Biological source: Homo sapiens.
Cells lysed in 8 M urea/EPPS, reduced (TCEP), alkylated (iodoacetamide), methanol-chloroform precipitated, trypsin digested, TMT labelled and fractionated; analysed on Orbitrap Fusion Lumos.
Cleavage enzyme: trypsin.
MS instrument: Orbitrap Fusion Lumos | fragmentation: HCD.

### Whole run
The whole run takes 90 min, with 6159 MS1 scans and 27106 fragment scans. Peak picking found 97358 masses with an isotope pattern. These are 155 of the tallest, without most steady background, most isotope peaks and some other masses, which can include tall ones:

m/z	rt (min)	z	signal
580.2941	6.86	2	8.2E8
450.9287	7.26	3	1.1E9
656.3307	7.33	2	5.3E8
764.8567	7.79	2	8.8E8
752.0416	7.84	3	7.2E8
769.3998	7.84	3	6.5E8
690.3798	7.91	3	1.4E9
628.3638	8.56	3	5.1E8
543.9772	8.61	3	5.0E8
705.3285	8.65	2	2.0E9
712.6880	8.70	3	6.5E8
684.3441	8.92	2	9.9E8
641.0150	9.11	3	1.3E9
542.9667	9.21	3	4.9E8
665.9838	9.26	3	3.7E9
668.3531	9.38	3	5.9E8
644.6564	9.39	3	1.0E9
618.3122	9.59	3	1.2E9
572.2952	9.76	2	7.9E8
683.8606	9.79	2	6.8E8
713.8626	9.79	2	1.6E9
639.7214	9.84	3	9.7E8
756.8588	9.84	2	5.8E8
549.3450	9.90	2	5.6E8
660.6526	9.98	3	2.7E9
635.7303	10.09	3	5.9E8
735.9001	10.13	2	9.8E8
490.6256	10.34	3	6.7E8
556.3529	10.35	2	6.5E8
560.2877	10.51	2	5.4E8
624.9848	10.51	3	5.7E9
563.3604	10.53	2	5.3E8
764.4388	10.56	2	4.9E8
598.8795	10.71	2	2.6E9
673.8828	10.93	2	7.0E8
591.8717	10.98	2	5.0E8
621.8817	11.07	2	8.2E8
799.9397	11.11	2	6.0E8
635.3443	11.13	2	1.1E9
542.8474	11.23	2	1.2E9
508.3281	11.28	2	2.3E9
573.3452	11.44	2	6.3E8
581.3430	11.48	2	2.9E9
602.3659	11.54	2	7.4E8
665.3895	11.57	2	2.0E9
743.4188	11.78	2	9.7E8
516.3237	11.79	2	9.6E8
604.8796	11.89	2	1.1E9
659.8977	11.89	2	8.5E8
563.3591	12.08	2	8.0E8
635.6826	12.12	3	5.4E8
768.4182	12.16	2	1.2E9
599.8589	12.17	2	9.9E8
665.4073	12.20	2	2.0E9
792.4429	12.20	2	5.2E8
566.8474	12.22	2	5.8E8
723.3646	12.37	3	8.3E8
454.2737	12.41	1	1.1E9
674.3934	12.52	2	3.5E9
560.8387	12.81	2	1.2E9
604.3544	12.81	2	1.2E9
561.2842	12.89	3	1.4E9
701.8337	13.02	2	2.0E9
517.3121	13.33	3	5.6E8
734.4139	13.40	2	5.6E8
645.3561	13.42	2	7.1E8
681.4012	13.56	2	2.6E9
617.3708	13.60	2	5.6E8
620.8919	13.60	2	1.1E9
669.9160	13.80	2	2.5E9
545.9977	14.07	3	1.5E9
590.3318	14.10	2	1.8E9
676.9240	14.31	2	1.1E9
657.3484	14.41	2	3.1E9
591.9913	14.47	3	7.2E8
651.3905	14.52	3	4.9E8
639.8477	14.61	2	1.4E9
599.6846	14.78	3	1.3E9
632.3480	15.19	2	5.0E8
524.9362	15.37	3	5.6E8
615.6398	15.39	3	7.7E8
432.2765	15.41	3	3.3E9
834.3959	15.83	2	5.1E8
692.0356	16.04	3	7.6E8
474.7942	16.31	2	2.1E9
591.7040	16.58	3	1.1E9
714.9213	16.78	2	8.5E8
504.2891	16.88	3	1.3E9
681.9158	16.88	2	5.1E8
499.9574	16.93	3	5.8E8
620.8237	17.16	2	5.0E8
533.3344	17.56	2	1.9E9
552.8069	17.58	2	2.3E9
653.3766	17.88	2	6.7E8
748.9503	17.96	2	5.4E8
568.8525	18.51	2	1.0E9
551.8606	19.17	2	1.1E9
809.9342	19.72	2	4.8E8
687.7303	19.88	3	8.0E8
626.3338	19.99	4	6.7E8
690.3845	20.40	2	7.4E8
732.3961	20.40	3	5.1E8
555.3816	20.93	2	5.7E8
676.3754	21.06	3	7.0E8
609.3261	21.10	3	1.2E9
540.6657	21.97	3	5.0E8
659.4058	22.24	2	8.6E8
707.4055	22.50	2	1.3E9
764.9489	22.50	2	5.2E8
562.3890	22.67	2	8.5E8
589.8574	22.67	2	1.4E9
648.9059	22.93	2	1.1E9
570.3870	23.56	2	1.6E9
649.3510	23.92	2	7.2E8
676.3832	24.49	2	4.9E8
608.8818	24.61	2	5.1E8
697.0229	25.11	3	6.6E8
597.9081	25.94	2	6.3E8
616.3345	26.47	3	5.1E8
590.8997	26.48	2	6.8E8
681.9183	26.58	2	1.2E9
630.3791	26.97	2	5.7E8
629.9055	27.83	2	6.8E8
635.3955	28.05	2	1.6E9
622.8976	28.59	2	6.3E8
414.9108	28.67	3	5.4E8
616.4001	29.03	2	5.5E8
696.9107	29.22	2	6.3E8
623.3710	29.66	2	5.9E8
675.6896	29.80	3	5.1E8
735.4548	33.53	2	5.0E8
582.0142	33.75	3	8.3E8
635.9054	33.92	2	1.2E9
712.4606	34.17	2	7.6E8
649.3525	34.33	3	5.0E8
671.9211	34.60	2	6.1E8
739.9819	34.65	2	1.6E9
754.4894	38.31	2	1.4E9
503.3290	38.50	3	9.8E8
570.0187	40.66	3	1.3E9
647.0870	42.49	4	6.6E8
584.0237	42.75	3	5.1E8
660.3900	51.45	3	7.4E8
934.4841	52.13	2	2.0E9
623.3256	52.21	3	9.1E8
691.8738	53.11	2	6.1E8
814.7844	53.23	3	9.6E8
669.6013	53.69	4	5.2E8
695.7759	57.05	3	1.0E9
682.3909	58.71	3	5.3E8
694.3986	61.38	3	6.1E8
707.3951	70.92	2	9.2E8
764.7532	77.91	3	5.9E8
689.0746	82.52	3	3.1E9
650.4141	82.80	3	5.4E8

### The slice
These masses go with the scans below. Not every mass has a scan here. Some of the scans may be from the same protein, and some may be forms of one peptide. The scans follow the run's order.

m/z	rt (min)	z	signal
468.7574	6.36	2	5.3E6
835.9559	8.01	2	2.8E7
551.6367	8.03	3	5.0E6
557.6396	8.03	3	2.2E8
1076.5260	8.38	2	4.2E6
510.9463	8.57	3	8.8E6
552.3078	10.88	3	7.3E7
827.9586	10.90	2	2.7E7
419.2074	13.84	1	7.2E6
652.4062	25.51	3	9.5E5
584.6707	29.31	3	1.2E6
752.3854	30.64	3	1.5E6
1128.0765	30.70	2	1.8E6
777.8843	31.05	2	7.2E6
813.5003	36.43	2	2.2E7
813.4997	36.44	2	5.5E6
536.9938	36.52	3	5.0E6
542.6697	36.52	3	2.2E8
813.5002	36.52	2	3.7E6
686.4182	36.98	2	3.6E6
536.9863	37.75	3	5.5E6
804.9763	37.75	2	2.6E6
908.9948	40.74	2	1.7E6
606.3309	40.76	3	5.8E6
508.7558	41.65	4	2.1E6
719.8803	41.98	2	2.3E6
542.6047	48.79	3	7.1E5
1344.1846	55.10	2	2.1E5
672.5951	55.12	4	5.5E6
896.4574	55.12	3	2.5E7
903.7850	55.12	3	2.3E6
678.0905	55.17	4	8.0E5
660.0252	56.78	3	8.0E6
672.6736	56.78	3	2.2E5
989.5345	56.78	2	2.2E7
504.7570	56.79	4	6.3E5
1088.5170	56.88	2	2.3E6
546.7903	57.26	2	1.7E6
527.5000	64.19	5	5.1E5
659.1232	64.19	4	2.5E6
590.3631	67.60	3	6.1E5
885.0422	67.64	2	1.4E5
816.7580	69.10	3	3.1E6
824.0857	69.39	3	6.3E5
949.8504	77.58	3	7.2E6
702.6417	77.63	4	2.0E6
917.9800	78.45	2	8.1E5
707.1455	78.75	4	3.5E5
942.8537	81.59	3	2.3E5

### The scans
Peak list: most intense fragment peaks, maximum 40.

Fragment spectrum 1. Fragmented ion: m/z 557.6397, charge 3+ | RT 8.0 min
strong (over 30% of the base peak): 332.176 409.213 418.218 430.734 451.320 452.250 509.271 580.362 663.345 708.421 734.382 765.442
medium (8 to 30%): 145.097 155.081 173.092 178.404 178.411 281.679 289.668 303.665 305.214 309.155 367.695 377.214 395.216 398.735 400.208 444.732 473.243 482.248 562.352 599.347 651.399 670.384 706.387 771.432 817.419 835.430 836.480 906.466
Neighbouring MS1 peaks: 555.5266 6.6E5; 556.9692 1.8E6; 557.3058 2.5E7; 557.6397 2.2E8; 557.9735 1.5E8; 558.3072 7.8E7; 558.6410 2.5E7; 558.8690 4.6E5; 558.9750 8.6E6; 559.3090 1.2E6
Match: [TMTpro]-M[Oxidation]GPGATAGGAEK[TMTpro]
Chance of being right: 99%
Source protein: Ras-related protein Rab-1A (RAB1A, P62820)
Peak annotations: 451.320 is y1+; 580.362 is y2+; 651.399 is y3+; 708.421 is y4+; 765.442 is y5+; 836.480 is y6+; 452.250 is b1+; 509.271 is b2+; 663.345 is b4+; 734.382 is b5+; 835.430 is b6+; 906.466 is b7+; 562.352 is y2-H2O+; 281.679 is y2-H2O++; 599.347 is b4-CH4SO+; 670.384 is b5-CH4SO+; 771.432 is b6-CH4SO+; 817.419 is b6-H2O+; 706.387 is a5+; 145.097 is internal AT-CO; 155.081 is internal GP; 173.092 is internal AT; 305.214 is intact tag

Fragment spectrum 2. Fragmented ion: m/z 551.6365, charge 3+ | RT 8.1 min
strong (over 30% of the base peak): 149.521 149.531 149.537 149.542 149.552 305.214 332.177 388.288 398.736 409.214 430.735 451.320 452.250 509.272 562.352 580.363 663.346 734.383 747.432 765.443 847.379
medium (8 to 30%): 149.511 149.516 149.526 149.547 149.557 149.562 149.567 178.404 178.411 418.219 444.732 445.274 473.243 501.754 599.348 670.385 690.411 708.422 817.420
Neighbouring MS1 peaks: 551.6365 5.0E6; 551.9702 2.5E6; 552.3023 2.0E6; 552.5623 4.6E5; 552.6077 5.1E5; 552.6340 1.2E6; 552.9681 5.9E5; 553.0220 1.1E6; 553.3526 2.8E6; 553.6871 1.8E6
Match: unassigned

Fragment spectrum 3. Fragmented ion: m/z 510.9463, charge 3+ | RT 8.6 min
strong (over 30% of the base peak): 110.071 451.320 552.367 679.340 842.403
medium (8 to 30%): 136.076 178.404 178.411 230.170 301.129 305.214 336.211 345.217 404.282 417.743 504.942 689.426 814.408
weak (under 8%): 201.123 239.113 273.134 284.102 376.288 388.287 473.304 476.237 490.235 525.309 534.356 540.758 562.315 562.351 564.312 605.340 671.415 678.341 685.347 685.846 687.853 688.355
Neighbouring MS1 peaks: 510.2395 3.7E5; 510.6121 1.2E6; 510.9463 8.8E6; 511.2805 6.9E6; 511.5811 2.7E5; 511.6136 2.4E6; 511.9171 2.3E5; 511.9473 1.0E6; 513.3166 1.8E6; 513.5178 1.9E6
Match: [TMTpro]-VC[Carbamidomethyl]DYHTK[TMTpro]
Chance of being right: 99%
Source protein: Isoform 2 of Mediator of RNA polymerase II transcription subunit 16 (MED16, Q9Y2X0-2) (or a close relative)
Peak annotations: 451.320 is y1+; 552.367 is y2+; 689.426 is y3+; 345.217 is y3++; 404.282 is b1+; 564.312 is b2+; 679.340 is b3+; 842.403 is b4+; 490.235 is b5++; 540.758 is b6++; 534.356 is y2-H2O+; 671.415 is y3-H2O+; 336.211 is y3-H2O++; 417.743 is y4-H2O++; 376.288 is a1+; 814.408 is a4+; 504.942 is p-H2O+++; 239.113 is internal HT; 273.134 is internal YH-CO; 301.129 is internal YH; 110.071 is H immonium; 136.076 is Y immonium; 305.214 is intact tag

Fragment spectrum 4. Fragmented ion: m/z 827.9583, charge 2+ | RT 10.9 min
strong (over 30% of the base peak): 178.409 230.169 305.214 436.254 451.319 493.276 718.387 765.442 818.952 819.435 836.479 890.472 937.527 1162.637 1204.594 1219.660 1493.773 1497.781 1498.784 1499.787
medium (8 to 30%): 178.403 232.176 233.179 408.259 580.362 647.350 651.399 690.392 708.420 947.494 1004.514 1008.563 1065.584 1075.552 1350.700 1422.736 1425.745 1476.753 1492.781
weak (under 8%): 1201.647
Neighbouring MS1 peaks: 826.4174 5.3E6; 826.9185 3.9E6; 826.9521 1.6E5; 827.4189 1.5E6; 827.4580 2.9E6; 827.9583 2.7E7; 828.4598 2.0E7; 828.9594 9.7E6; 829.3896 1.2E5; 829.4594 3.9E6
Relative to scan 1, the neutral mass is about 16.00 Da lighter. The peaks in common include that scan's y1+, y2+, y3+, y4+, y5+ and y6+. Moved by the same mass: that scan's b1+ to 436.254, b2+ to 493.276, b4+ to 647.350, b5+ to 718.387, b6+ to 819.435.
Match: [TMTpro]-MGPGATAGGAEK[TMTpro]
Chance of being right: 99%
Source protein: Ras-related protein Rab-1A (RAB1A, P62820)
Peak annotations: 451.319 is y1+; 580.362 is y2+; 651.399 is y3+; 708.420 is y4+; 765.442 is y5+; 836.479 is y6+; 937.527 is y7+; 1008.563 is y8+; 1065.584 is y9+; 1162.637 is y10+; 1219.660 is y11+; 436.254 is b1+; 493.276 is b2+; 647.350 is b4+; 718.387 is b5+; 819.435 is b6+; 890.472 is b7+; 947.494 is b8+; 1004.514 is b9+; 1075.552 is b10+; 1204.594 is b11+; 1201.647 is y11-H2O+; 408.259 is a1+; 690.392 is a5+; 818.952 is p-H2O++; 305.214 is intact tag

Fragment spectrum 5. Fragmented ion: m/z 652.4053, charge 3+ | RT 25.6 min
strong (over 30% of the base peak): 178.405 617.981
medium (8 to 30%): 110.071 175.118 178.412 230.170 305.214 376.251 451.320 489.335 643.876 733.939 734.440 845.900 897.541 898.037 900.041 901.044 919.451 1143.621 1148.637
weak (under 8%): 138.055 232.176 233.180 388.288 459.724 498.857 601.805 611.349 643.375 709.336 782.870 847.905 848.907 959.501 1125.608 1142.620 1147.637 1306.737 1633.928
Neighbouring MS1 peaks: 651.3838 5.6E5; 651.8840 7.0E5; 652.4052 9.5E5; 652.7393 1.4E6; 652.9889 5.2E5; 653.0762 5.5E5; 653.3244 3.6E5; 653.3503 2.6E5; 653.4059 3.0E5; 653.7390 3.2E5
Match: [TMTpro]-AIPEEDLK[TMTpro]K[TMTpro]
Chance of being right: 95%
Source protein: Phosphatase and actin regulator 4 (PHACTR4, Q8IZ21)
Peak annotations: 451.320 is y1+; 498.857 is y3++; 733.939 is y7++; 376.251 is b1+; 489.335 is b2+; 959.501 is b6+; 305.214 is intact tag; 734.440 is y7++ 13C

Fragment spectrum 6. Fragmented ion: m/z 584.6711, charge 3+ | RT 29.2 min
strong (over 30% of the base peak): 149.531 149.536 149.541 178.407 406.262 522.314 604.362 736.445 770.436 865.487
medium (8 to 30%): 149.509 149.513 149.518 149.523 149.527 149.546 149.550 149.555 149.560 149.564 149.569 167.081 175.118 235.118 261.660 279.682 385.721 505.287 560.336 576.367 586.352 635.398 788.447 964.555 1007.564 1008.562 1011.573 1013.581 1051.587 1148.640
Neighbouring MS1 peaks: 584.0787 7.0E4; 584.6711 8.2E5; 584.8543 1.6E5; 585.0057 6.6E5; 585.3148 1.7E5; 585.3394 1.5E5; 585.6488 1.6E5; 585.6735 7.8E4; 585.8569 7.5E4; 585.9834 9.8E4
Match: [TMTpro]-TPTPSVETLPHLR
Chance of being right: 99%
Source protein: Calmodulin-regulated spectrin-associated protein 1 (CAMSAP1, Q5T5Y3)
Peak annotations: 175.118 is y1+; 522.314 is y4+; 261.660 is y4++; 635.398 is y5+; 736.445 is y6+; 865.487 is y7+; 964.555 is y8+; 1051.587 is y9+; 1148.640 is y10+; 406.262 is b1+; 604.362 is b3+; 788.447 is b5+; 505.287 is y4-NH3+; 586.352 is b3-H2O+; 770.436 is b5-H2O+; 576.367 is a3+; 235.118 is internal PH

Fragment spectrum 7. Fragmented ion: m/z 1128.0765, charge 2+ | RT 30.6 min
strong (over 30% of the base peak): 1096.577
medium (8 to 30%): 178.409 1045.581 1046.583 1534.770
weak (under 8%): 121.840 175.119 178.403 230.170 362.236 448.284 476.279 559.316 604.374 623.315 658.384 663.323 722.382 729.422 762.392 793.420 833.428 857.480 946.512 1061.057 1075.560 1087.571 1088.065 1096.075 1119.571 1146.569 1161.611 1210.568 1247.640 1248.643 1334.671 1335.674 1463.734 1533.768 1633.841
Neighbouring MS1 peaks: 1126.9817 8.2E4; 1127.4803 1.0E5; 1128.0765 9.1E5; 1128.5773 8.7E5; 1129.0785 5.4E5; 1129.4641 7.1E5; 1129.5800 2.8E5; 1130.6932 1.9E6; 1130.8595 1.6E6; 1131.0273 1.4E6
Match: [TMTpro]-GNM[Oxidation]VAQSSDVIAVC[Carbamidomethyl]QSLR
Chance of being right: 99%
Source protein: MMS19 nucleotide excision repair protein homolog (MMS19, Q96T76)
Peak annotations: 175.119 is y1+; 663.323 is y5+; 762.392 is y6+; 833.428 is y7+; 946.512 is y8+; 1045.581 is y9+; 1247.640 is y11+; 1334.671 is y12+; 1533.768 is y14+; 362.236 is b1+; 476.279 is b2+; 623.315 is b3+; 722.382 is b4+; 793.420 is b5+; 1210.568 is b9+; 559.316 is b3-CH4SO+; 658.384 is b4-CH4SO+; 729.422 is b5-CH4SO+; 857.480 is b6-CH4SO+; 1146.569 is b9-CH4SO+; 448.284 is a2+; 1096.075 is p-CH4SO++; 1119.571 is p-NH3++; 1046.583 is y9+ 13C; 1248.643 is y11+ 13C; 1335.674 is y12+ 13C

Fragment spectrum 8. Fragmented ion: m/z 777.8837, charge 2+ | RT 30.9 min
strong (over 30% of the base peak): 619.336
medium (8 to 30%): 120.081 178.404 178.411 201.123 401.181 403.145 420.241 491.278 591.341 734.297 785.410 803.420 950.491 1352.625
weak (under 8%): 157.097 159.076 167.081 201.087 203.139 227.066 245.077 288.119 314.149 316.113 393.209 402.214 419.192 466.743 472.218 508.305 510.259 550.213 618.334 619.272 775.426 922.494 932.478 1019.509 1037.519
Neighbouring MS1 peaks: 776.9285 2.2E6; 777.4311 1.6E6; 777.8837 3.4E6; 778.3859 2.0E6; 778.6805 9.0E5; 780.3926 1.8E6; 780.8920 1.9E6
Match: [TMTpro]-DAQPSFSAEDIA
Chance of being right: 99%
Source protein: DNA replication licensing factor MCM3 (MCM3, P25205)
Peak annotations: 203.139 is y2+; 420.241 is b1+; 491.278 is b2+; 619.336 is b3+; 803.420 is b5+; 950.491 is b6+; 1037.519 is b7+; 1352.625 is b10+; 785.410 is b5-H2O+; 932.478 is b6-H2O+; 1019.509 is b7-H2O+; 591.341 is a3+; 775.426 is a5+; 922.494 is a6+; 159.076 is internal SA; 201.087 is internal AE; 227.066 is internal ED-H2O; 245.077 is internal ED; 288.119 is internal SAE; 316.113 is internal AED; 403.145 is internal SAED; 419.192 is internal PSFS; 619.272 is internal PSFSAE; 120.081 is F immonium

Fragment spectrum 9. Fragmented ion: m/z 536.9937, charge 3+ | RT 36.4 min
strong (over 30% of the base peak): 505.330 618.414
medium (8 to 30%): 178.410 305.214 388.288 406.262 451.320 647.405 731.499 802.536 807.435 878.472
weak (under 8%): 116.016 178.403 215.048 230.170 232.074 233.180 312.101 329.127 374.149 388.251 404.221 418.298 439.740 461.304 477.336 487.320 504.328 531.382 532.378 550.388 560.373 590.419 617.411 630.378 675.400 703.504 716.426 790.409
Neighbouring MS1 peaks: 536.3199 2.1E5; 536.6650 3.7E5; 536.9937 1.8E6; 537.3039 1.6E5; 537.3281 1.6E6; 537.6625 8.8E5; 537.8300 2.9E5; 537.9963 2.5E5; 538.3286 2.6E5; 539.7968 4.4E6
Match: [TMTpro]-TVLIAC[Carbamidomethyl]N[Ammonia-loss]VK[TMTpro]
Chance of being right: 90%
Source protein: DNA replication licensing factor MCM3 (MCM3, P25205)
Peak annotations: 451.320 is y1+; 550.388 is y2+; 647.405 is y3+; 807.435 is y4+; 404.221 is y4++; 878.472 is y5+; 439.740 is y5++; 406.262 is b1+; 505.330 is b2+; 618.414 is b3+; 731.499 is b4+; 802.536 is b5+; 532.378 is y2-H2O+; 630.378 is y3-NH3+; 790.409 is y4-NH3+; 487.320 is b2-H2O+; 477.336 is a2+; 590.419 is a3+; 703.504 is a4+; 232.074 is internal AC[Carbamidomethyl]; 305.214 is intact tag

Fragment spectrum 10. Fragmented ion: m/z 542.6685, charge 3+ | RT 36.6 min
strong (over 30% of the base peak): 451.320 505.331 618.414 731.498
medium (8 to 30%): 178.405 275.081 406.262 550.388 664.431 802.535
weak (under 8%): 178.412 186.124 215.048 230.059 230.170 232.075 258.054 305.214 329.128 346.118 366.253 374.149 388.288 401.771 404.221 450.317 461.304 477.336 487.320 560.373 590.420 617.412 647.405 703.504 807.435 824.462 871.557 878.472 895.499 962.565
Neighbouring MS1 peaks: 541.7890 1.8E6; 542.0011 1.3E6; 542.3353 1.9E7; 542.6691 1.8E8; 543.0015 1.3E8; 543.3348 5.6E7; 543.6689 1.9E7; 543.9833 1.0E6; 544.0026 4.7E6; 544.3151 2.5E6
Relative to scan 9, the neutral mass is about 17.02 Da heavier. Recurring here: scan 9's b1+, b2+, b3+, b4+, b5+, y1+ and y2+. Moved by the same mass: scan 9's y3+ to 664.431, y4+ to 824.462, y5+ to 895.499.
Match: [TMTpro]-TVLIAC[Carbamidomethyl]NVK[TMTpro]
Chance of being right: 99%
Source protein: DNA replication licensing factor MCM3 (MCM3, P25205)
Peak annotations: 451.320 is y1+; 550.388 is y2+; 664.431 is y3+; 824.462 is y4+; 895.499 is y5+; 406.262 is b1+; 505.331 is b2+; 618.414 is b3+; 731.498 is b4+; 802.535 is b5+; 962.565 is b6+; 647.405 is y3-NH3+; 807.435 is y4-NH3+; 404.221 is y4-NH3++; 878.472 is y5-NH3+; 487.320 is b2-H2O+; 477.336 is a2+; 590.420 is a3+; 703.504 is a4+; 232.075 is internal AC[Carbamidomethyl]; 275.081 is internal C[Carbamidomethyl]N; 346.118 is internal AC[Carbamidomethyl]N; 374.149 is internal C[Carbamidomethyl]NV; 305.214 is intact tag

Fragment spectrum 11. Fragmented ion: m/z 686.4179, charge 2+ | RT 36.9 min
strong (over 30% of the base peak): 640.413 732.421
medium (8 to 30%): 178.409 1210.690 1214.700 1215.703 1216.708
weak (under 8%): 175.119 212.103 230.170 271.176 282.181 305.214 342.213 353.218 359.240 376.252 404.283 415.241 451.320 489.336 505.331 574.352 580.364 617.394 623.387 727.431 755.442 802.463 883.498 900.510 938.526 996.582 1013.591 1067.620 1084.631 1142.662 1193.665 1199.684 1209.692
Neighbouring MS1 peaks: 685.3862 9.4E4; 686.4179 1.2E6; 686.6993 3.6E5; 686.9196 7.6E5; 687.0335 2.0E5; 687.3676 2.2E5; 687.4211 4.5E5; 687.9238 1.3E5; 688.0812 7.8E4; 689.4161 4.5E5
Match: [TMTpro]-ALQDPALALR
Chance of being right: 99%
Source protein: Ras GTPase-activating-like protein IQGAP3 (IQGAP3, Q86VI3)
Peak annotations: 175.119 is y1+; 359.240 is y3+; 640.413 is y6+; 755.442 is y7+; 883.498 is y8+; 996.582 is y9+; 376.252 is b1+; 489.336 is b2+; 617.394 is b3+; 732.421 is b4+; 900.510 is b6+; 1013.591 is b7+; 1084.631 is b8+; 271.176 is y2-NH3+; 342.213 is y3-NH3+; 623.387 is y6-NH3+; 282.181 is internal PAL; 353.218 is internal PALA; 305.214 is intact tag

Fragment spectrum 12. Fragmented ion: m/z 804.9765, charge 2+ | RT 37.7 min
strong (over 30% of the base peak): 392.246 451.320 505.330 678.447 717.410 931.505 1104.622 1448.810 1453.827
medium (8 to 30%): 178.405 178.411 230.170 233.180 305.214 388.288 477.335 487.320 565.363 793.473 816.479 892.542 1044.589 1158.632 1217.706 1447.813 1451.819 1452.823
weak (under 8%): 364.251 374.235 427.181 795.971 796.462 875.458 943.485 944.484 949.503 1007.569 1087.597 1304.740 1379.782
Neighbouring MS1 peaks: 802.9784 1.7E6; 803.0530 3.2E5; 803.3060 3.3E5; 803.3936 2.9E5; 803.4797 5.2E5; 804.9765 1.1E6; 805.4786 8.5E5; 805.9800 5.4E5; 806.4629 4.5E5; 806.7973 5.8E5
Match: [TMTpro]-SIPDVDLNK[TMTpro]
Chance of being right: 99%
Source protein: Mitogen-activated protein kinase kinase kinase 4 (MAP3K4, Q9Y6R4)
Peak annotations: 451.320 is y1+; 565.363 is y2+; 678.447 is y3+; 793.473 is y4+; 892.542 is y5+; 1007.569 is y6+; 1104.622 is y7+; 1217.706 is y8+; 392.246 is b1+; 505.330 is b2+; 717.410 is b4+; 816.479 is b5+; 931.505 is b6+; 1044.589 is b7+; 1158.632 is b8+; 1087.597 is y7-NH3+; 487.320 is b2-H2O+; 364.251 is a1+; 477.335 is a2+; 795.971 is p-H2O++; 796.462 is p-NH3++; 427.181 is internal PDVD; 305.214 is intact tag

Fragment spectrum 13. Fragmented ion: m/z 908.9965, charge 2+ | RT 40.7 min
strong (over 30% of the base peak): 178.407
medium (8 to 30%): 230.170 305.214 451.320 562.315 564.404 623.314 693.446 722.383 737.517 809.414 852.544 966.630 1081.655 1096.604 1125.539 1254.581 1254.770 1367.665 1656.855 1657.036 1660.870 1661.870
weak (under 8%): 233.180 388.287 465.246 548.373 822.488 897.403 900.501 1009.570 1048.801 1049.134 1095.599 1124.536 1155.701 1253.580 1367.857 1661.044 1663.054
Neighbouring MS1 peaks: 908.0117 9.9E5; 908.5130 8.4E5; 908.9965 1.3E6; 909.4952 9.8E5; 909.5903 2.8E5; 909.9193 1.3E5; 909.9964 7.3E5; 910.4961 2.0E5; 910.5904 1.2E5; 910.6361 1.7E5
Match: [TMTpro]-C[Carbamidomethyl]SAVSWEELK[TMTpro]
Chance of being right: 99%
Source protein: Mitogen-activated protein kinase kinase kinase 4 (MAP3K4, Q9Y6R4)
Peak annotations: 451.320 is y1+; 564.404 is y2+; 693.446 is y3+; 822.488 is y4+; 1095.599 is y6+; 465.246 is b1+; 623.314 is b3+; 722.383 is b4+; 809.414 is b5+; 1124.536 is b7+; 1253.580 is b8+; 305.214 is intact tag

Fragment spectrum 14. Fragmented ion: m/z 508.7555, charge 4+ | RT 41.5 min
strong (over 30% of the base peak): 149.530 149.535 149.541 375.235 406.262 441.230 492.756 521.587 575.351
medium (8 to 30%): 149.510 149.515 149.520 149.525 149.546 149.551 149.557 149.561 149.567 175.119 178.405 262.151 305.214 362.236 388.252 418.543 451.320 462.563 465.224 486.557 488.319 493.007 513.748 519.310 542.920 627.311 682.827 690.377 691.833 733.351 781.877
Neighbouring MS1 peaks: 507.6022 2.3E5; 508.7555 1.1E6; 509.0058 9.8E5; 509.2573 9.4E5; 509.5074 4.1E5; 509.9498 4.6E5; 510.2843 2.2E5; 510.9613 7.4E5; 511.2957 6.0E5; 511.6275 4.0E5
Match: [TMTpro]-TPM[Oxidation]ENIGLQDSLLSR, carrying a calcium ion in place of two protons (+37.947 Da) at an undetermined site
Chance of being right: 85%
Source protein: DNA replication licensing factor MCM3 (MCM3, P25205)
Peak annotations: 175.119 is y1+; 262.151 is y2+; 375.235 is y3+; 488.319 is y4+; 575.351 is y5+; 513.748 is y9++; 627.311 is y11++; 691.833 is y12++; 406.262 is b1+; 682.827 is y12-H2O++; 492.756 is p-CH4SO++++; 305.214 is intact tag; 493.007 is p-CH4SO++++ 13C

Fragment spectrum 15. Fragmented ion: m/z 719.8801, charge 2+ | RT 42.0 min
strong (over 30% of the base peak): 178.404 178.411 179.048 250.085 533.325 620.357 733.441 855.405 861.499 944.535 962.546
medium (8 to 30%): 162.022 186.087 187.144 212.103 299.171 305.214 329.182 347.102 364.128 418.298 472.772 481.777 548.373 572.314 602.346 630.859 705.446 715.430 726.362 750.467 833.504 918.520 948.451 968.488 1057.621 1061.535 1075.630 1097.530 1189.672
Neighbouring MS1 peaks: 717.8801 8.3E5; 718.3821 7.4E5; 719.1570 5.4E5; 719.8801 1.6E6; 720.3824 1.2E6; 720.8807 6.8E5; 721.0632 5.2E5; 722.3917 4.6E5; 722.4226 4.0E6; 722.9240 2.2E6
Match: [TMTpro]-LDSLQTLNAC[Carbamidomethyl]
Chance of being right: 99%
Source protein: MMS19 nucleotide excision repair protein homolog (MMS19, Q96T76)
Peak annotations: 179.048 is y1+; 250.085 is y2+; 364.128 is y3+; 418.298 is b1+; 533.325 is b2+; 620.357 is b3+; 733.441 is b4+; 861.499 is b5+; 962.546 is b6+; 1075.630 is b7+; 1189.672 is b8+; 347.102 is y3-NH3+; 602.346 is b3-H2O+; 715.430 is b4-H2O+; 944.535 is b6-H2O+; 1057.621 is b7-H2O+; 705.446 is a4+; 833.504 is a5+; 186.087 is internal NA; 299.171 is internal LNA; 329.182 is internal SLQ; 305.214 is intact tag

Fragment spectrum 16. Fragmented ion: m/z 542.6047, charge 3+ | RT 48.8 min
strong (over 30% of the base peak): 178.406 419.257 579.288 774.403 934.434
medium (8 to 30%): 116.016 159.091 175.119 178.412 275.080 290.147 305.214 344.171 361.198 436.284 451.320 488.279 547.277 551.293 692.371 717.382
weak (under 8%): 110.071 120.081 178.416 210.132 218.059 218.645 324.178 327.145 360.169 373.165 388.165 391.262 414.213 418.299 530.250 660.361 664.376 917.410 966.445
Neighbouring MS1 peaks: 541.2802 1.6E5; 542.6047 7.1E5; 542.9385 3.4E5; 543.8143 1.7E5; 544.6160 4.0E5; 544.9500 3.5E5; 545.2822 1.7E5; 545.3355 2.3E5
Match: [TMTpro]-NC[Carbamidomethyl]LC[Carbamidomethyl]GGLWWR
Chance of being right: 99%
Source protein: Isoform 2 of Mediator of RNA polymerase II transcription subunit 16 (MED16, Q9Y2X0-2) (or a close relative)
Peak annotations: 175.119 is y1+; 361.198 is y2+; 547.277 is y3+; 660.361 is y4+; 717.382 is y5+; 774.403 is y6+; 934.434 is y7+; 419.257 is b1+; 579.288 is b2+; 692.371 is b3+; 966.445 is b6+; 344.171 is y2-NH3+; 530.250 is y3-NH3+; 917.410 is y7-NH3+; 391.262 is a1+; 551.293 is a2+; 664.376 is a3+; 218.059 is internal C[Carbamidomethyl]G; 275.080 is internal C[Carbamidomethyl]GG; 373.165 is internal WW; 388.165 is internal LC[Carbamidomethyl]GG; 414.213 is internal GGLW; 159.091 is W immonium; 305.214 is intact tag

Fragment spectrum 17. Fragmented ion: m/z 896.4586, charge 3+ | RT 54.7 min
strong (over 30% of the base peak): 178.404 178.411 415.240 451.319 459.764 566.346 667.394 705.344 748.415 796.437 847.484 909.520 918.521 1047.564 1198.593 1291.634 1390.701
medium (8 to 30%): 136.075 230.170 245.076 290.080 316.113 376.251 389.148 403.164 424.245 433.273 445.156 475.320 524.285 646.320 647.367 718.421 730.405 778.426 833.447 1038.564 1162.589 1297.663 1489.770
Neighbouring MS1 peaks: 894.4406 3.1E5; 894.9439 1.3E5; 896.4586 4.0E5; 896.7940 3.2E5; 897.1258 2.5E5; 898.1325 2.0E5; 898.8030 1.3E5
Match: [TMTpro]-AVGDTVAEDEVVC[Carbamidomethyl]EIETDK[TMTpro]
Chance of being right: 99%
Source protein: Dihydrolipoyllysine-residue succinyltransferase component of 2-oxoglutarate dehydrogenase complex, mitochondrial (DLST, P36957)
Peak annotations: 451.319 is y1+; 566.346 is y2+; 667.394 is y3+; 796.437 is y4+; 909.520 is y5+; 1038.564 is y6+; 1198.593 is y7+; 1297.663 is y8+; 376.251 is b1+; 475.320 is b2+; 647.367 is b4+; 748.415 is b5+; 847.484 is b6+; 918.521 is b7+; 1047.564 is b8+; 1162.589 is b9+; 1291.634 is b10+; 1390.701 is b11+; 1489.770 is b12+; 778.426 is y4-H2O+; 730.405 is b5-H2O+; 245.076 is internal ED; 290.080 is internal C[Carbamidomethyl]E; 316.113 is internal AED; 389.148 is internal VC[Carbamidomethyl]E; 403.164 is internal C[Carbamidomethyl]EI; 445.156 is internal AEDE

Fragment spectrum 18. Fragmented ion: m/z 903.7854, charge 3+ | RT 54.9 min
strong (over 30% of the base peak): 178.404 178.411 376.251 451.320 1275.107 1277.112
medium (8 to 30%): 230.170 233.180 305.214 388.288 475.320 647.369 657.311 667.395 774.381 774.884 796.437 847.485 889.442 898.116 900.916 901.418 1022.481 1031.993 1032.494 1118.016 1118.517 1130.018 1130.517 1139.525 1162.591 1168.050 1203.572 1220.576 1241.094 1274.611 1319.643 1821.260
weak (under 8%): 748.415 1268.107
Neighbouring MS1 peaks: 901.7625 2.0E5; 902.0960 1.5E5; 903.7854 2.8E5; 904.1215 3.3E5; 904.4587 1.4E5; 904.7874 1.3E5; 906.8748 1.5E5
Relative to scan 17, the neutral mass is about 21.98 Da heavier. Shared peaks include scan 17's b2+, b4+, b5+, b6+, b9+, y1+, y3+ and y4+. Moved by the same mass: that scan's y7+ to 1220.576, y8+ to 1319.643.
Match: [TMTpro]-AVGDTVAEDEVVC[Carbamidomethyl]EIETDK[TMTpro] with a sodium ion in place of a proton (+21.982 Da) (unlocalised)
Chance of being right: 90%
Source protein: Dihydrolipoyllysine-residue succinyltransferase component of 2-oxoglutarate dehydrogenase complex, mitochondrial (DLST, P36957)
Peak annotations: 451.320 is y1+; 667.395 is y3+; 796.437 is y4+; 1220.576 is y7+; 1319.643 is y8+; 774.381 is y10++; 1031.993 is y15++; 1118.016 is y17++; 376.251 is b1+; 475.320 is b2+; 647.369 is b4+; 748.415 is b5+; 847.485 is b6+; 1162.591 is b9+; 898.116 is p-NH3+++; 305.214 is intact tag; 774.884 is y10++ 13C; 1032.494 is y15++ 13C; 1118.517 is y17++ 13C

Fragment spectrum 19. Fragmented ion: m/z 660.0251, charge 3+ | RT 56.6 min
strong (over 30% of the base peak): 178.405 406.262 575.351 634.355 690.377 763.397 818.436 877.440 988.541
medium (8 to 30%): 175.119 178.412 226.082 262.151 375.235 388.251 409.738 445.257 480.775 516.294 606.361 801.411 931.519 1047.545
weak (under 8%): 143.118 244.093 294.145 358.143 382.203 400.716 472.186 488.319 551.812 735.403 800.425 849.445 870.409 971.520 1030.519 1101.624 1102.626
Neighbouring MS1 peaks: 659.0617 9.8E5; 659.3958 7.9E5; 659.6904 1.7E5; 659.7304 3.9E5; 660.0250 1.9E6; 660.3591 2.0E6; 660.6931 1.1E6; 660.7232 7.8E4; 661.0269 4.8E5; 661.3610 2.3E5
Relative to scan 14, this peptide measures about 53.94 Da lighter. Recurring here: scan 14's b1+, y1+, y2+, y3+, y4+ and y5+.
Match: [TMTpro]-TPMENIGLQDSLLSR
Chance of being right: 99%
Source protein: DNA replication licensing factor MCM3 (MCM3, P25205)
Peak annotations: 175.119 is y1+; 262.151 is y2+; 375.235 is y3+; 488.319 is y4+; 575.351 is y5+; 690.377 is y6+; 818.436 is y7+; 931.519 is y8+; 988.541 is y9+; 1101.624 is y10+; 406.262 is b1+; 634.355 is b3+; 763.397 is b4+; 877.440 is b5+; 1047.545 is b7+; 800.425 is y7-H2O+; 801.411 is y7-NH3+; 400.716 is y7-H2O++; 971.520 is y9-NH3+; 1030.519 is b7-NH3+; 606.361 is a3+; 735.403 is a4+; 849.445 is a5+; 226.082 is internal EN-H2O; 244.093 is internal EN; 358.143 is internal PME; 472.186 is internal PMEN; 1102.626 is y10+ 13C

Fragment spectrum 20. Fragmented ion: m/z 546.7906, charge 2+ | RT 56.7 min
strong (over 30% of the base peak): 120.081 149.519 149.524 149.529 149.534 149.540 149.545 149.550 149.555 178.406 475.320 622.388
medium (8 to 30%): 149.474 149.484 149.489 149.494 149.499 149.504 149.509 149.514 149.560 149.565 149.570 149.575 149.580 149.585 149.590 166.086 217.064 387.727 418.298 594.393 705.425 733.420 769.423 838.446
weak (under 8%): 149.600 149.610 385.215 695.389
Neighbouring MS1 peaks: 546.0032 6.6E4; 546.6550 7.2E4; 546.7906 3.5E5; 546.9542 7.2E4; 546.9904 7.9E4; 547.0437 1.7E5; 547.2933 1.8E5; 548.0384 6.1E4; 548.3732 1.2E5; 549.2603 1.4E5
Match: [TMTpro]-LGFM[Oxidation]SAF
Chance of being right: 99%
Source protein: Dihydrolipoyllysine-residue succinyltransferase component of 2-oxoglutarate dehydrogenase complex, mitochondrial (DLST, P36957)
Peak annotations: 166.086 is y1+; 418.298 is b1+; 475.320 is b2+; 622.388 is b3+; 769.423 is b4+; 705.425 is b4-CH4SO+; 838.446 is b5-H2O+; 594.393 is a3+; 120.081 is F immonium

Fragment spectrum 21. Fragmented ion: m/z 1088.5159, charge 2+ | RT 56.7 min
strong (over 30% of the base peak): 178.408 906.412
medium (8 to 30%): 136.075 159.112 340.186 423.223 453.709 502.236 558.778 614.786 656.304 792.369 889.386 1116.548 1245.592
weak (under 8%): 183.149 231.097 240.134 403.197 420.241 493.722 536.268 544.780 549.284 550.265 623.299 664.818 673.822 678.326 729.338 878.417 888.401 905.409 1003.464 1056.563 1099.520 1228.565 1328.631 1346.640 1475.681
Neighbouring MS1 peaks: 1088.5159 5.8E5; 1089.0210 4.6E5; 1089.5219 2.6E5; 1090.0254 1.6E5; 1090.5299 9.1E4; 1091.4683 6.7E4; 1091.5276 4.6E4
Match: [TMTpro]-DEENNPLETEYGLSVY
Chance of being right: 99%
Source protein: DNA replication licensing factor MCM3 (MCM3, P25205)
Peak annotations: 420.241 is b1+; 549.284 is b2+; 678.326 is b3+; 792.369 is b4+; 906.412 is b5+; 1003.464 is b6+; 1116.548 is b7+; 1245.592 is b8+; 1346.640 is b9+; 1475.681 is b10+; 888.401 is b5-H2O+; 889.386 is b5-NH3+; 1099.520 is b7-NH3+; 1228.565 is b8-NH3+; 1328.631 is b9-H2O+; 878.417 is a5+; 231.097 is internal ET; 340.186 is internal PLE; 136.075 is Y immonium

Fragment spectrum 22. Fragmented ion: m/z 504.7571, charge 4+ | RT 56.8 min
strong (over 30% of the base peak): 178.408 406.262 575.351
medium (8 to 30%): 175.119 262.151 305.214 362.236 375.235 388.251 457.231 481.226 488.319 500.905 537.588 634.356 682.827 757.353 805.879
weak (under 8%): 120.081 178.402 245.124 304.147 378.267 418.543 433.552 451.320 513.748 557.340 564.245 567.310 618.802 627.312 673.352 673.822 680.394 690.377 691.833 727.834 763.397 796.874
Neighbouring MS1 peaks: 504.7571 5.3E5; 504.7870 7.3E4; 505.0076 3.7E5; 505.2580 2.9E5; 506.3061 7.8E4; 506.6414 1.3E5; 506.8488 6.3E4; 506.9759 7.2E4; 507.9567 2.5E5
Compared with scan 14, the neutral mass is about 15.99 Da lighter. Recurring here: that scan's y1+, y2+, y3+, y4+, y5+, y9++, y11++ and y12++.
Match: [TMTpro]-TPMENIGLQDSLLSR and a calcium ion in place of two protons (+37.947 Da), position not fixed by the fragments
Chance of being right: 90%
Source protein: DNA replication licensing factor MCM3 (MCM3, P25205)
Peak annotations: 175.119 is y1+; 262.151 is y2+; 375.235 is y3+; 488.319 is y4+; 575.351 is y5+; 513.748 is y9++; 627.312 is y11++; 691.833 is y12++; 757.353 is y13++; 805.879 is y14++; 406.262 is b1+; 634.356 is b3+; 763.397 is b4+; 245.124 is y2-NH3+; 557.340 is y5-H2O+; 618.802 is y11-NH3++; 682.827 is y12-H2O++; 796.874 is y14-H2O++; 378.267 is a1+; 305.214 is intact tag

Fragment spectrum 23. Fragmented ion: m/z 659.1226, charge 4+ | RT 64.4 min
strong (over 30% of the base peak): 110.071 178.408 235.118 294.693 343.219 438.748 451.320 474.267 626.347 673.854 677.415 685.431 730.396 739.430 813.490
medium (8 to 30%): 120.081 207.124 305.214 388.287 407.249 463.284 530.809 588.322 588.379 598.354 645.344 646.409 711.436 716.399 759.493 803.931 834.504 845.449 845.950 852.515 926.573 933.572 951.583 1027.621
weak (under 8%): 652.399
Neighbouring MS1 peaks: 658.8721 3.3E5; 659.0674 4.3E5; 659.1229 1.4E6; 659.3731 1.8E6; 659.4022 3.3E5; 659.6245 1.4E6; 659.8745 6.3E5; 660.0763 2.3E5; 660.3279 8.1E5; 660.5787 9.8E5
Match: [TMTpro]-GTYIHALDNGLFTLGAPHK[TMTpro]
Chance of being right: 99%
Source protein: Protein FRG1 (FRG1, Q14331)
Peak annotations: 451.320 is y1+; 588.379 is y2+; 294.693 is y2++; 685.431 is y3+; 343.219 is y3++; 813.490 is y5+; 407.249 is y5++; 926.573 is y6+; 1027.621 is y7+; 463.284 is b2+; 626.347 is b3+; 739.430 is b4+; 438.748 is b5++; 474.267 is b6++; 530.809 is b7++; 588.322 is b8++; 645.344 is b9++; 673.854 is b10++; 730.396 is b11++; 803.931 is b12++; 845.449 is b13-H2O++; 598.354 is a3+; 711.436 is a4+; 207.124 is internal PH-CO; 235.118 is internal PH; 110.071 is H immonium; 120.081 is F immonium; 305.214 is intact tag; 845.950 is b13-H2O++ 13C

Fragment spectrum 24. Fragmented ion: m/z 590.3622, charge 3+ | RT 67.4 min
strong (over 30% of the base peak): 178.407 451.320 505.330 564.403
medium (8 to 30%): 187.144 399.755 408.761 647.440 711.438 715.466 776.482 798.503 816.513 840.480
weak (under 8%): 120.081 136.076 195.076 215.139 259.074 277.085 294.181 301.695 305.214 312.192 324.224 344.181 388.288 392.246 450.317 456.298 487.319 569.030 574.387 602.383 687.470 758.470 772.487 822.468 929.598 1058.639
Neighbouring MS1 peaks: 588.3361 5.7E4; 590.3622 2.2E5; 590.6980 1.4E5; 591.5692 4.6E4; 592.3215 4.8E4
Match: [TMTpro]-SLPITIEM[Oxidation]LK[TMTpro]
Chance of being right: 99%
Source protein: Phosphatase and actin regulator 4 (PHACTR4, Q8IZ21)
Peak annotations: 451.320 is y1+; 564.403 is y2+; 711.438 is y3+; 840.480 is y4+; 392.246 is b1+; 505.330 is b2+; 602.383 is b3+; 715.466 is b4+; 816.513 is b5+; 929.598 is b6+; 1058.639 is b7+; 647.440 is y3-CH4SO+; 776.482 is y4-CH4SO+; 822.468 is y4-H2O+; 487.319 is b2-H2O+; 798.503 is b5-H2O+; 574.387 is a3+; 687.470 is a4+; 569.030 is p-CH4SO+++; 187.144 is internal IT-CO; 215.139 is internal IT; 259.074 is internal EM[Oxidation]-H2O; 277.085 is internal EM[Oxidation]; 294.181 is internal PIT-H2O; 312.192 is internal PIT; 344.181 is internal TIE; 305.214 is intact tag

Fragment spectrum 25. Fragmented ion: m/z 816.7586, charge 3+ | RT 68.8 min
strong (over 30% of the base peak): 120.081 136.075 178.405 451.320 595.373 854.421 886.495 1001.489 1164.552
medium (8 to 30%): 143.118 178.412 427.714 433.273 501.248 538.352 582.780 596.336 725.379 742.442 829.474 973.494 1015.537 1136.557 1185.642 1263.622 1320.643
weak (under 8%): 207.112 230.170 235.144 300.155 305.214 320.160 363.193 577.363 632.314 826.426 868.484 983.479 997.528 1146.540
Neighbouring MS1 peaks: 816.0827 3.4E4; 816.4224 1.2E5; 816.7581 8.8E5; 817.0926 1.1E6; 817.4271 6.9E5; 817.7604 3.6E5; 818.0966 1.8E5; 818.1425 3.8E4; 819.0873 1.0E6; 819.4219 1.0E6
Match: [TMTpro]-QYEEFYVGLEGSFGSK[TMTpro]
Chance of being right: 99%
Source protein: DNA replication licensing factor MCM3 (MCM3, P25205)
Peak annotations: 451.320 is y1+; 538.352 is y2+; 595.373 is y3+; 742.442 is y4+; 829.474 is y5+; 886.495 is y6+; 1015.537 is y7+; 1185.642 is y9+; 433.273 is b1+; 596.336 is b2+; 725.379 is b3+; 854.421 is b4+; 1001.489 is b5+; 1164.552 is b6+; 1263.622 is b7+; 1320.643 is b8+; 577.363 is y3-H2O+; 868.484 is y6-H2O+; 997.528 is y7-H2O+; 983.479 is b5-H2O+; 1146.540 is b6-H2O+; 826.426 is a4+; 973.494 is a5+; 1136.557 is a6+; 300.155 is internal GLE; 320.160 is internal YVG; 120.081 is F immonium; 136.075 is Y immonium; 305.214 is intact tag

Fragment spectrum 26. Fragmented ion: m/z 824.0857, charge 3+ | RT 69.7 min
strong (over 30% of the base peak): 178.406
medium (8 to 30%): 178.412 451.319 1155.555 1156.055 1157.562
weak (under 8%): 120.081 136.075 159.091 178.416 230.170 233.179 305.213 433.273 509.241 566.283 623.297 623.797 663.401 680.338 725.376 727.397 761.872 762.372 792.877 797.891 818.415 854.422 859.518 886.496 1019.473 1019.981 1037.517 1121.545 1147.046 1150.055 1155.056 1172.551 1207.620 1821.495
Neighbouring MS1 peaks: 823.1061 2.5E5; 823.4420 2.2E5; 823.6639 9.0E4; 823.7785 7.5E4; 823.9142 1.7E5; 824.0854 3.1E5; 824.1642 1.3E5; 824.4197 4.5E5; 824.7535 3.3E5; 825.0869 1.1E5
Match: [TMTpro]-QYEEFYVGLEGSFGSK[TMTpro] with a sodium ion in place of a proton (+21.982 Da) (unlocalised)
Chance of being right: 40%
Source protein: DNA replication licensing factor MCM3 (MCM3, P25205), if the peptide is right
Peak annotations: 451.319 is y1+; 886.496 is y6+; 1037.517 is y7+; 1207.620 is y9+; 433.273 is b1+; 725.376 is b3+; 854.422 is b4+; 818.415 is p-NH3+++; 120.081 is F immonium; 136.075 is Y immonium; 305.213 is intact tag

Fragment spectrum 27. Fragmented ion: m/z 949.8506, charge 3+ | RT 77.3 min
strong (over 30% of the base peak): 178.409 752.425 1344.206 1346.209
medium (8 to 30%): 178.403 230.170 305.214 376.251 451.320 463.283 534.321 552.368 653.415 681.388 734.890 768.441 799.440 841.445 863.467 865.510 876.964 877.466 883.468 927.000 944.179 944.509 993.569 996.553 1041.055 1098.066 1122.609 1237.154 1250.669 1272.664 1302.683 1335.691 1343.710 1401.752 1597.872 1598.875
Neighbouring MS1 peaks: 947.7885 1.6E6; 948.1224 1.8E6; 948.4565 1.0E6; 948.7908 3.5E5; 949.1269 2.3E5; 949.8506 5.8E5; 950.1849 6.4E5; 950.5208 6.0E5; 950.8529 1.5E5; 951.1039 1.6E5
Match: no peptide assigned

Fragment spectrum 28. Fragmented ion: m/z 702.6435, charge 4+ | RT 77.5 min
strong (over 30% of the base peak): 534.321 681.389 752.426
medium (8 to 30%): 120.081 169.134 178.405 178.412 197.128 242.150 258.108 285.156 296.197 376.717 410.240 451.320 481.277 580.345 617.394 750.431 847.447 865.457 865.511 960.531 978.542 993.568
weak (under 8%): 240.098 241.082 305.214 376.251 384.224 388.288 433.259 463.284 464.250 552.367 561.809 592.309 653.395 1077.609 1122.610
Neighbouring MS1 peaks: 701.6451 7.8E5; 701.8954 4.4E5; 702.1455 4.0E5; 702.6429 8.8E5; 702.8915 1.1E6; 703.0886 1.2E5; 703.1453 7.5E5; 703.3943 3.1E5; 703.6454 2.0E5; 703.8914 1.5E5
Match: [TMTpro]-ASAFALQEQPVVNAVIDDT[Dehydrated]TK[TMTpro]
Chance of being right: 75%
Competing matches: [TMTpro]-ASAFALQEQPVVNAVIDD[Dehydrated]TTK[TMTpro] (prob. 10%)
Source protein: Dihydrolipoyllysine-residue succinyltransferase component of 2-oxoglutarate dehydrogenase complex, mitochondrial (DLST, P36957)
Peak annotations (top candidate): 451.320 is y1+; 552.367 is y2+; 750.431 is y4+; 865.457 is y5+; 978.542 is y6+; 1077.609 is y7+; 376.251 is b1+; 463.284 is b2+; 534.321 is b3+; 681.389 is b4+; 752.426 is b5+; 865.511 is b6+; 993.568 is b7+; 1122.610 is b8+; 617.394 is y3-H2O+; 847.447 is y5-H2O+; 960.531 is y6-H2O+; 653.395 is a4+; 169.134 is internal PV-CO; 197.128 is internal PV; 240.098 is internal QE-H2O; 242.150 is internal LQ; 258.108 is internal QE; 285.156 is internal VNA; 296.197 is internal PVV; 384.224 is internal VVNA; 410.240 is internal PVVN; 481.277 is internal PVVNA; 580.345 is internal PVVNAV; 120.081 is F immonium; 305.214 is intact tag

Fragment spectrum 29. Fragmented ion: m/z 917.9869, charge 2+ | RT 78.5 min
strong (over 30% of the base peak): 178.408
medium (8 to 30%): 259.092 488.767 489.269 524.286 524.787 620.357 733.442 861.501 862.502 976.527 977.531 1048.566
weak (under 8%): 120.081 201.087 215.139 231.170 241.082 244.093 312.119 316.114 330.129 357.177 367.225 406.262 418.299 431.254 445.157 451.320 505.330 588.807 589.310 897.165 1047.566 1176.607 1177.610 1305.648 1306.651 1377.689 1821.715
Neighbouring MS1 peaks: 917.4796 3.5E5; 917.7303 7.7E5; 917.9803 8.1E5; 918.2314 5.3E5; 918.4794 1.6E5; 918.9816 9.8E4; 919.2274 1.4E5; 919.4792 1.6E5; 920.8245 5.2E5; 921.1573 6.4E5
Match: [TMTpro]-TVDLQDAEEAVELV
Chance of being right: 99%
Source protein: DNA replication licensing factor MCM3 (MCM3, P25205)
Peak annotations: 231.170 is y2+; 406.262 is b1+; 505.330 is b2+; 620.357 is b3+; 733.442 is b4+; 861.501 is b5+; 976.527 is b6+; 1047.566 is b7+; 1176.607 is b8+; 1305.648 is b9+; 312.119 is internal AEE-H2O; 316.114 is internal DAE; 330.129 is internal AEE; 357.177 is internal DLQ; 445.157 is internal DAEE; 977.531 is b6+ 13C; 1306.651 is b9+ 13C

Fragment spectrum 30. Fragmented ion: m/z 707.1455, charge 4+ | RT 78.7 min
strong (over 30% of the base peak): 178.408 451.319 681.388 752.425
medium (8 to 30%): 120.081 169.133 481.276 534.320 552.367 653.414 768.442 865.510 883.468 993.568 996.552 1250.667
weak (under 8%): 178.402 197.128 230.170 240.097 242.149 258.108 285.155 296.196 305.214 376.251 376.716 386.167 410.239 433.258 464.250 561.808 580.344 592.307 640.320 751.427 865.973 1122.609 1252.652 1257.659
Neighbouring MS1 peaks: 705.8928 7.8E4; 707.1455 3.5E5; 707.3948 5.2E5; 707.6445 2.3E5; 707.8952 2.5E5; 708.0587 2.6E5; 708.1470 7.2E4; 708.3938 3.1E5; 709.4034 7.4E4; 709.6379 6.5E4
Match: [TMTpro]-ASAFALQEQPVVNAVIDDTTK[TMTpro]
Chance of being right: 99%
Source protein: Dihydrolipoyllysine-residue succinyltransferase component of 2-oxoglutarate dehydrogenase complex, mitochondrial (DLST, P36957)
Peak annotations: 451.319 is y1+; 552.367 is y2+; 653.414 is y3+; 768.442 is y4+; 883.468 is y5+; 996.552 is y6+; 376.251 is b1+; 534.320 is b3+; 681.388 is b4+; 752.425 is b5+; 865.510 is b6+; 993.568 is b7+; 1122.609 is b8+; 1250.667 is b9+; 169.133 is internal PV-CO; 197.128 is internal PV; 240.097 is internal QE-H2O; 242.149 is internal LQ; 258.108 is internal QE; 285.155 is internal VNA; 296.196 is internal PVV; 386.167 is internal QEQ; 410.239 is internal PVVN; 481.276 is internal PVVNA; 580.344 is internal PVVNAV; 120.081 is F immonium; 305.214 is intact tag

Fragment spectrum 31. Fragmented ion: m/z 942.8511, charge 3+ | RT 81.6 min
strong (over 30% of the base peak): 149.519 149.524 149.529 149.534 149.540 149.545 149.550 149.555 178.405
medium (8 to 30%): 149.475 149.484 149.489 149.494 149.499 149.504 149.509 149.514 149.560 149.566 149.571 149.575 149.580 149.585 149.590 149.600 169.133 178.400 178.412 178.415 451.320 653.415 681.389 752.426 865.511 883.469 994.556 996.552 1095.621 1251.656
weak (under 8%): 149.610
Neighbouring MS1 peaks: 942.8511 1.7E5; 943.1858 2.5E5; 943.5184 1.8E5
Compared with scan 30, this peptide measures about 0.98 Da heavier. The peaks in common include scan 30's b4+, b5+, b6+, y1+, y3+, y5+ and y6+. Moved by the same mass: that scan's b7+ to 994.556, b9+ to 1251.656.
Match: [TMTpro]-ASAFALQ[Deamidated]EQPVVNAVIDDTTK[TMTpro]
Chance of being right: 90%
Competing matches: [TMTpro]-ASAFALQEQ[Deamidated]PVVNAVIDDTTK[TMTpro] (prob. 10%)
Source protein: Dihydrolipoyllysine-residue succinyltransferase component of 2-oxoglutarate dehydrogenase complex, mitochondrial (DLST, P36957)
Peak annotations (top candidate): 451.320 is y1+; 653.415 is y3+; 883.469 is y5+; 996.552 is y6+; 1095.621 is y7+; 681.389 is b4+; 752.426 is b5+; 865.511 is b6+; 994.556 is b7+; 1251.656 is b9+

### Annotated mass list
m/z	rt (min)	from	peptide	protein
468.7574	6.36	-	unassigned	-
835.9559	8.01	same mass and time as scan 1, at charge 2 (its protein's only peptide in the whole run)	[TMTpro]-M[Oxidation]GPGATAGGAEK[TMTpro]	RAB1A (rests on one peptide)
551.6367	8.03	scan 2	unassigned	-
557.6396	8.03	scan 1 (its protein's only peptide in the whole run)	[TMTpro]-M[Oxidation]GPGATAGGAEK[TMTpro]	RAB1A (rests on one peptide)
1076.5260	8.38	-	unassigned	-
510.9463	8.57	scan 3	[TMTpro]-VC[Carbamidomethyl]DYHTK[TMTpro]	MED16 (or a close relative)
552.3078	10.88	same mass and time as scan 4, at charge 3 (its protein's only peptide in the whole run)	[TMTpro]-MGPGATAGGAEK[TMTpro]	RAB1A (rests on one peptide)
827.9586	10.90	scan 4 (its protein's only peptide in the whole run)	[TMTpro]-MGPGATAGGAEK[TMTpro]	RAB1A (rests on one peptide)
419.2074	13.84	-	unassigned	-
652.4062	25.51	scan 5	[TMTpro]-AIPEEDLK[TMTpro]K[TMTpro]	PHACTR4
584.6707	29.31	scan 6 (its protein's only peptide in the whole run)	[TMTpro]-TPTPSVETLPHLR	CAMSAP1 (rests on one peptide)
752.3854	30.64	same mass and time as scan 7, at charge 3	[TMTpro]-GNM[Oxidation]VAQSSDVIAVC[Carbamidomethyl]QSLR	MMS19
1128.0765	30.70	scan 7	[TMTpro]-GNM[Oxidation]VAQSSDVIAVC[Carbamidomethyl]QSLR	MMS19
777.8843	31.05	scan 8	[TMTpro]-DAQPSFSAEDIA	MCM3
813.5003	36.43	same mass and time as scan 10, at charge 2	[TMTpro]-TVLIAC[Carbamidomethyl]NVK[TMTpro]	MCM3
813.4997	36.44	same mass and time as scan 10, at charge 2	[TMTpro]-TVLIAC[Carbamidomethyl]NVK[TMTpro]	MCM3
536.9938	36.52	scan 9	[TMTpro]-TVLIAC[Carbamidomethyl]N[Ammonia-loss]VK[TMTpro]	MCM3
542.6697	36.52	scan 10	[TMTpro]-TVLIAC[Carbamidomethyl]NVK[TMTpro]	MCM3
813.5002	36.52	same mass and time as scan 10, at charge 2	[TMTpro]-TVLIAC[Carbamidomethyl]NVK[TMTpro]	MCM3
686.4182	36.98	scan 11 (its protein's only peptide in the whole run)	[TMTpro]-ALQDPALALR	IQGAP3 (rests on one peptide)
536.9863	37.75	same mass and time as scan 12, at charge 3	[TMTpro]-SIPDVDLNK[TMTpro]	MAP3K4
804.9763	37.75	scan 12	[TMTpro]-SIPDVDLNK[TMTpro]	MAP3K4
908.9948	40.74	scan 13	[TMTpro]-C[Carbamidomethyl]SAVSWEELK[TMTpro]	MAP3K4
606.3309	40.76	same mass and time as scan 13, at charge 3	[TMTpro]-C[Carbamidomethyl]SAVSWEELK[TMTpro]	MAP3K4
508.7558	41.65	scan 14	[TMTpro]-TPM[Oxidation]ENIGLQDSLLSR + a calcium ion in place of two protons (+37.947 Da) (site open)	MCM3
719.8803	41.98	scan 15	[TMTpro]-LDSLQTLNAC[Carbamidomethyl]	MMS19
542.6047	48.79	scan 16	[TMTpro]-NC[Carbamidomethyl]LC[Carbamidomethyl]GGLWWR	MED16 (or a close relative)
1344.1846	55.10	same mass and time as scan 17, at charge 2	[TMTpro]-AVGDTVAEDEVVC[Carbamidomethyl]EIETDK[TMTpro]	DLST
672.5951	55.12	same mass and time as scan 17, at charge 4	[TMTpro]-AVGDTVAEDEVVC[Carbamidomethyl]EIETDK[TMTpro]	DLST
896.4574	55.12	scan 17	[TMTpro]-AVGDTVAEDEVVC[Carbamidomethyl]EIETDK[TMTpro]	DLST
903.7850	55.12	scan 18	[TMTpro]-AVGDTVAEDEVVC[Carbamidomethyl]EIETDK[TMTpro] plus a sodium ion in place of a proton (+21.982 Da), site not determined	DLST
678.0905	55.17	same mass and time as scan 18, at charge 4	[TMTpro]-AVGDTVAEDEVVC[Carbamidomethyl]EIETDK[TMTpro] and a sodium ion in place of a proton (+21.982 Da), position not fixed by the fragments	DLST
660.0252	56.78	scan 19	[TMTpro]-TPMENIGLQDSLLSR	MCM3
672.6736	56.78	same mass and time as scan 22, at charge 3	[TMTpro]-TPMENIGLQDSLLSR plus a calcium ion in place of two protons (+37.947 Da), site not determined	MCM3
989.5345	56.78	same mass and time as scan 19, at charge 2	[TMTpro]-TPMENIGLQDSLLSR	MCM3
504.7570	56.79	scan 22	[TMTpro]-TPMENIGLQDSLLSR, carrying a calcium ion in place of two protons (+37.947 Da) at an undetermined site	MCM3
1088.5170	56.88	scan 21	[TMTpro]-DEENNPLETEYGLSVY	MCM3
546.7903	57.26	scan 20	[TMTpro]-LGFM[Oxidation]SAF	DLST
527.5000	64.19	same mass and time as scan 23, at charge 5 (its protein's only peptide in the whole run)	[TMTpro]-GTYIHALDNGLFTLGAPHK[TMTpro]	FRG1 (rests on one peptide)
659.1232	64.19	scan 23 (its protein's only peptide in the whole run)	[TMTpro]-GTYIHALDNGLFTLGAPHK[TMTpro]	FRG1 (rests on one peptide)
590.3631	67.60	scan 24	[TMTpro]-SLPITIEM[Oxidation]LK[TMTpro]	PHACTR4
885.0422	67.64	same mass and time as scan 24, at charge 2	[TMTpro]-SLPITIEM[Oxidation]LK[TMTpro]	PHACTR4
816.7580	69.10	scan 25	[TMTpro]-QYEEFYVGLEGSFGSK[TMTpro]	MCM3
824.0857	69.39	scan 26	[TMTpro]-QYEEFYVGLEGSFGSK[TMTpro] plus a sodium ion in place of a proton (+21.982 Da), site not determined (only a guess)	MCM3, if the peptide is right
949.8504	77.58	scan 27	unassigned	-
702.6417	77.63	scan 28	[TMTpro]-ASAFALQEQPVVNAVIDDT[Dehydrated]TK[TMTpro] (site uncertain)	DLST
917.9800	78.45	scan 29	[TMTpro]-TVDLQDAEEAVELV	MCM3
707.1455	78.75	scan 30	[TMTpro]-ASAFALQEQPVVNAVIDDTTK[TMTpro]	DLST
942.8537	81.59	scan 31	[TMTpro]-ASAFALQ[Deamidated]EQPVVNAVIDDTTK[TMTpro] (site uncertain)	DLST

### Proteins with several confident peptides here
- Scans 3 and 16: 2 peptides of Isoform 2 of Mediator of RNA polymerase II transcription subunit 16 (MED16, Q9Y2X0-2). These scans cover residues 544-550 and 826-835 of its 841 residues. Each could also come from a close relative.
- Scans 5 and 24: 2 peptides of Phosphatase and actin regulator 4 (PHACTR4, Q8IZ21). These scans cover residues 135-143 and 464-473 of its 702 residues.
- Scans 7 and 15: 2 peptides of MMS19 nucleotide excision repair protein homolog (MMS19, Q96T76). These scans cover residues 276-285 and 586-603 of its 1030 residues.
- Scans 8, 9, 10, 14, 19, 21, 22, 25 and 29: 6 peptides of DNA replication licensing factor MCM3 (MCM3, P25205). These scans cover residues 94-109, 178-193, 258-266, 271-282, 464-478 and 636-649 of its 808 residues. Scan 26 may belong here too.
- Scans 12 and 13: 2 peptides of Mitogen-activated protein kinase kinase kinase 4 (MAP3K4, Q9Y6R4). These scans cover residues 178-186 and 596-605 of its 1608 residues.
- Scans 17, 18, 20, 28, 30 and 31: 3 peptides of Dihydrolipoyllysine-residue succinyltransferase component of 2-oxoglutarate dehydrogenase complex, mitochondrial (DLST, P36957). These scans cover residues 92-110, 278-284 and 287-307 of its 453 residues.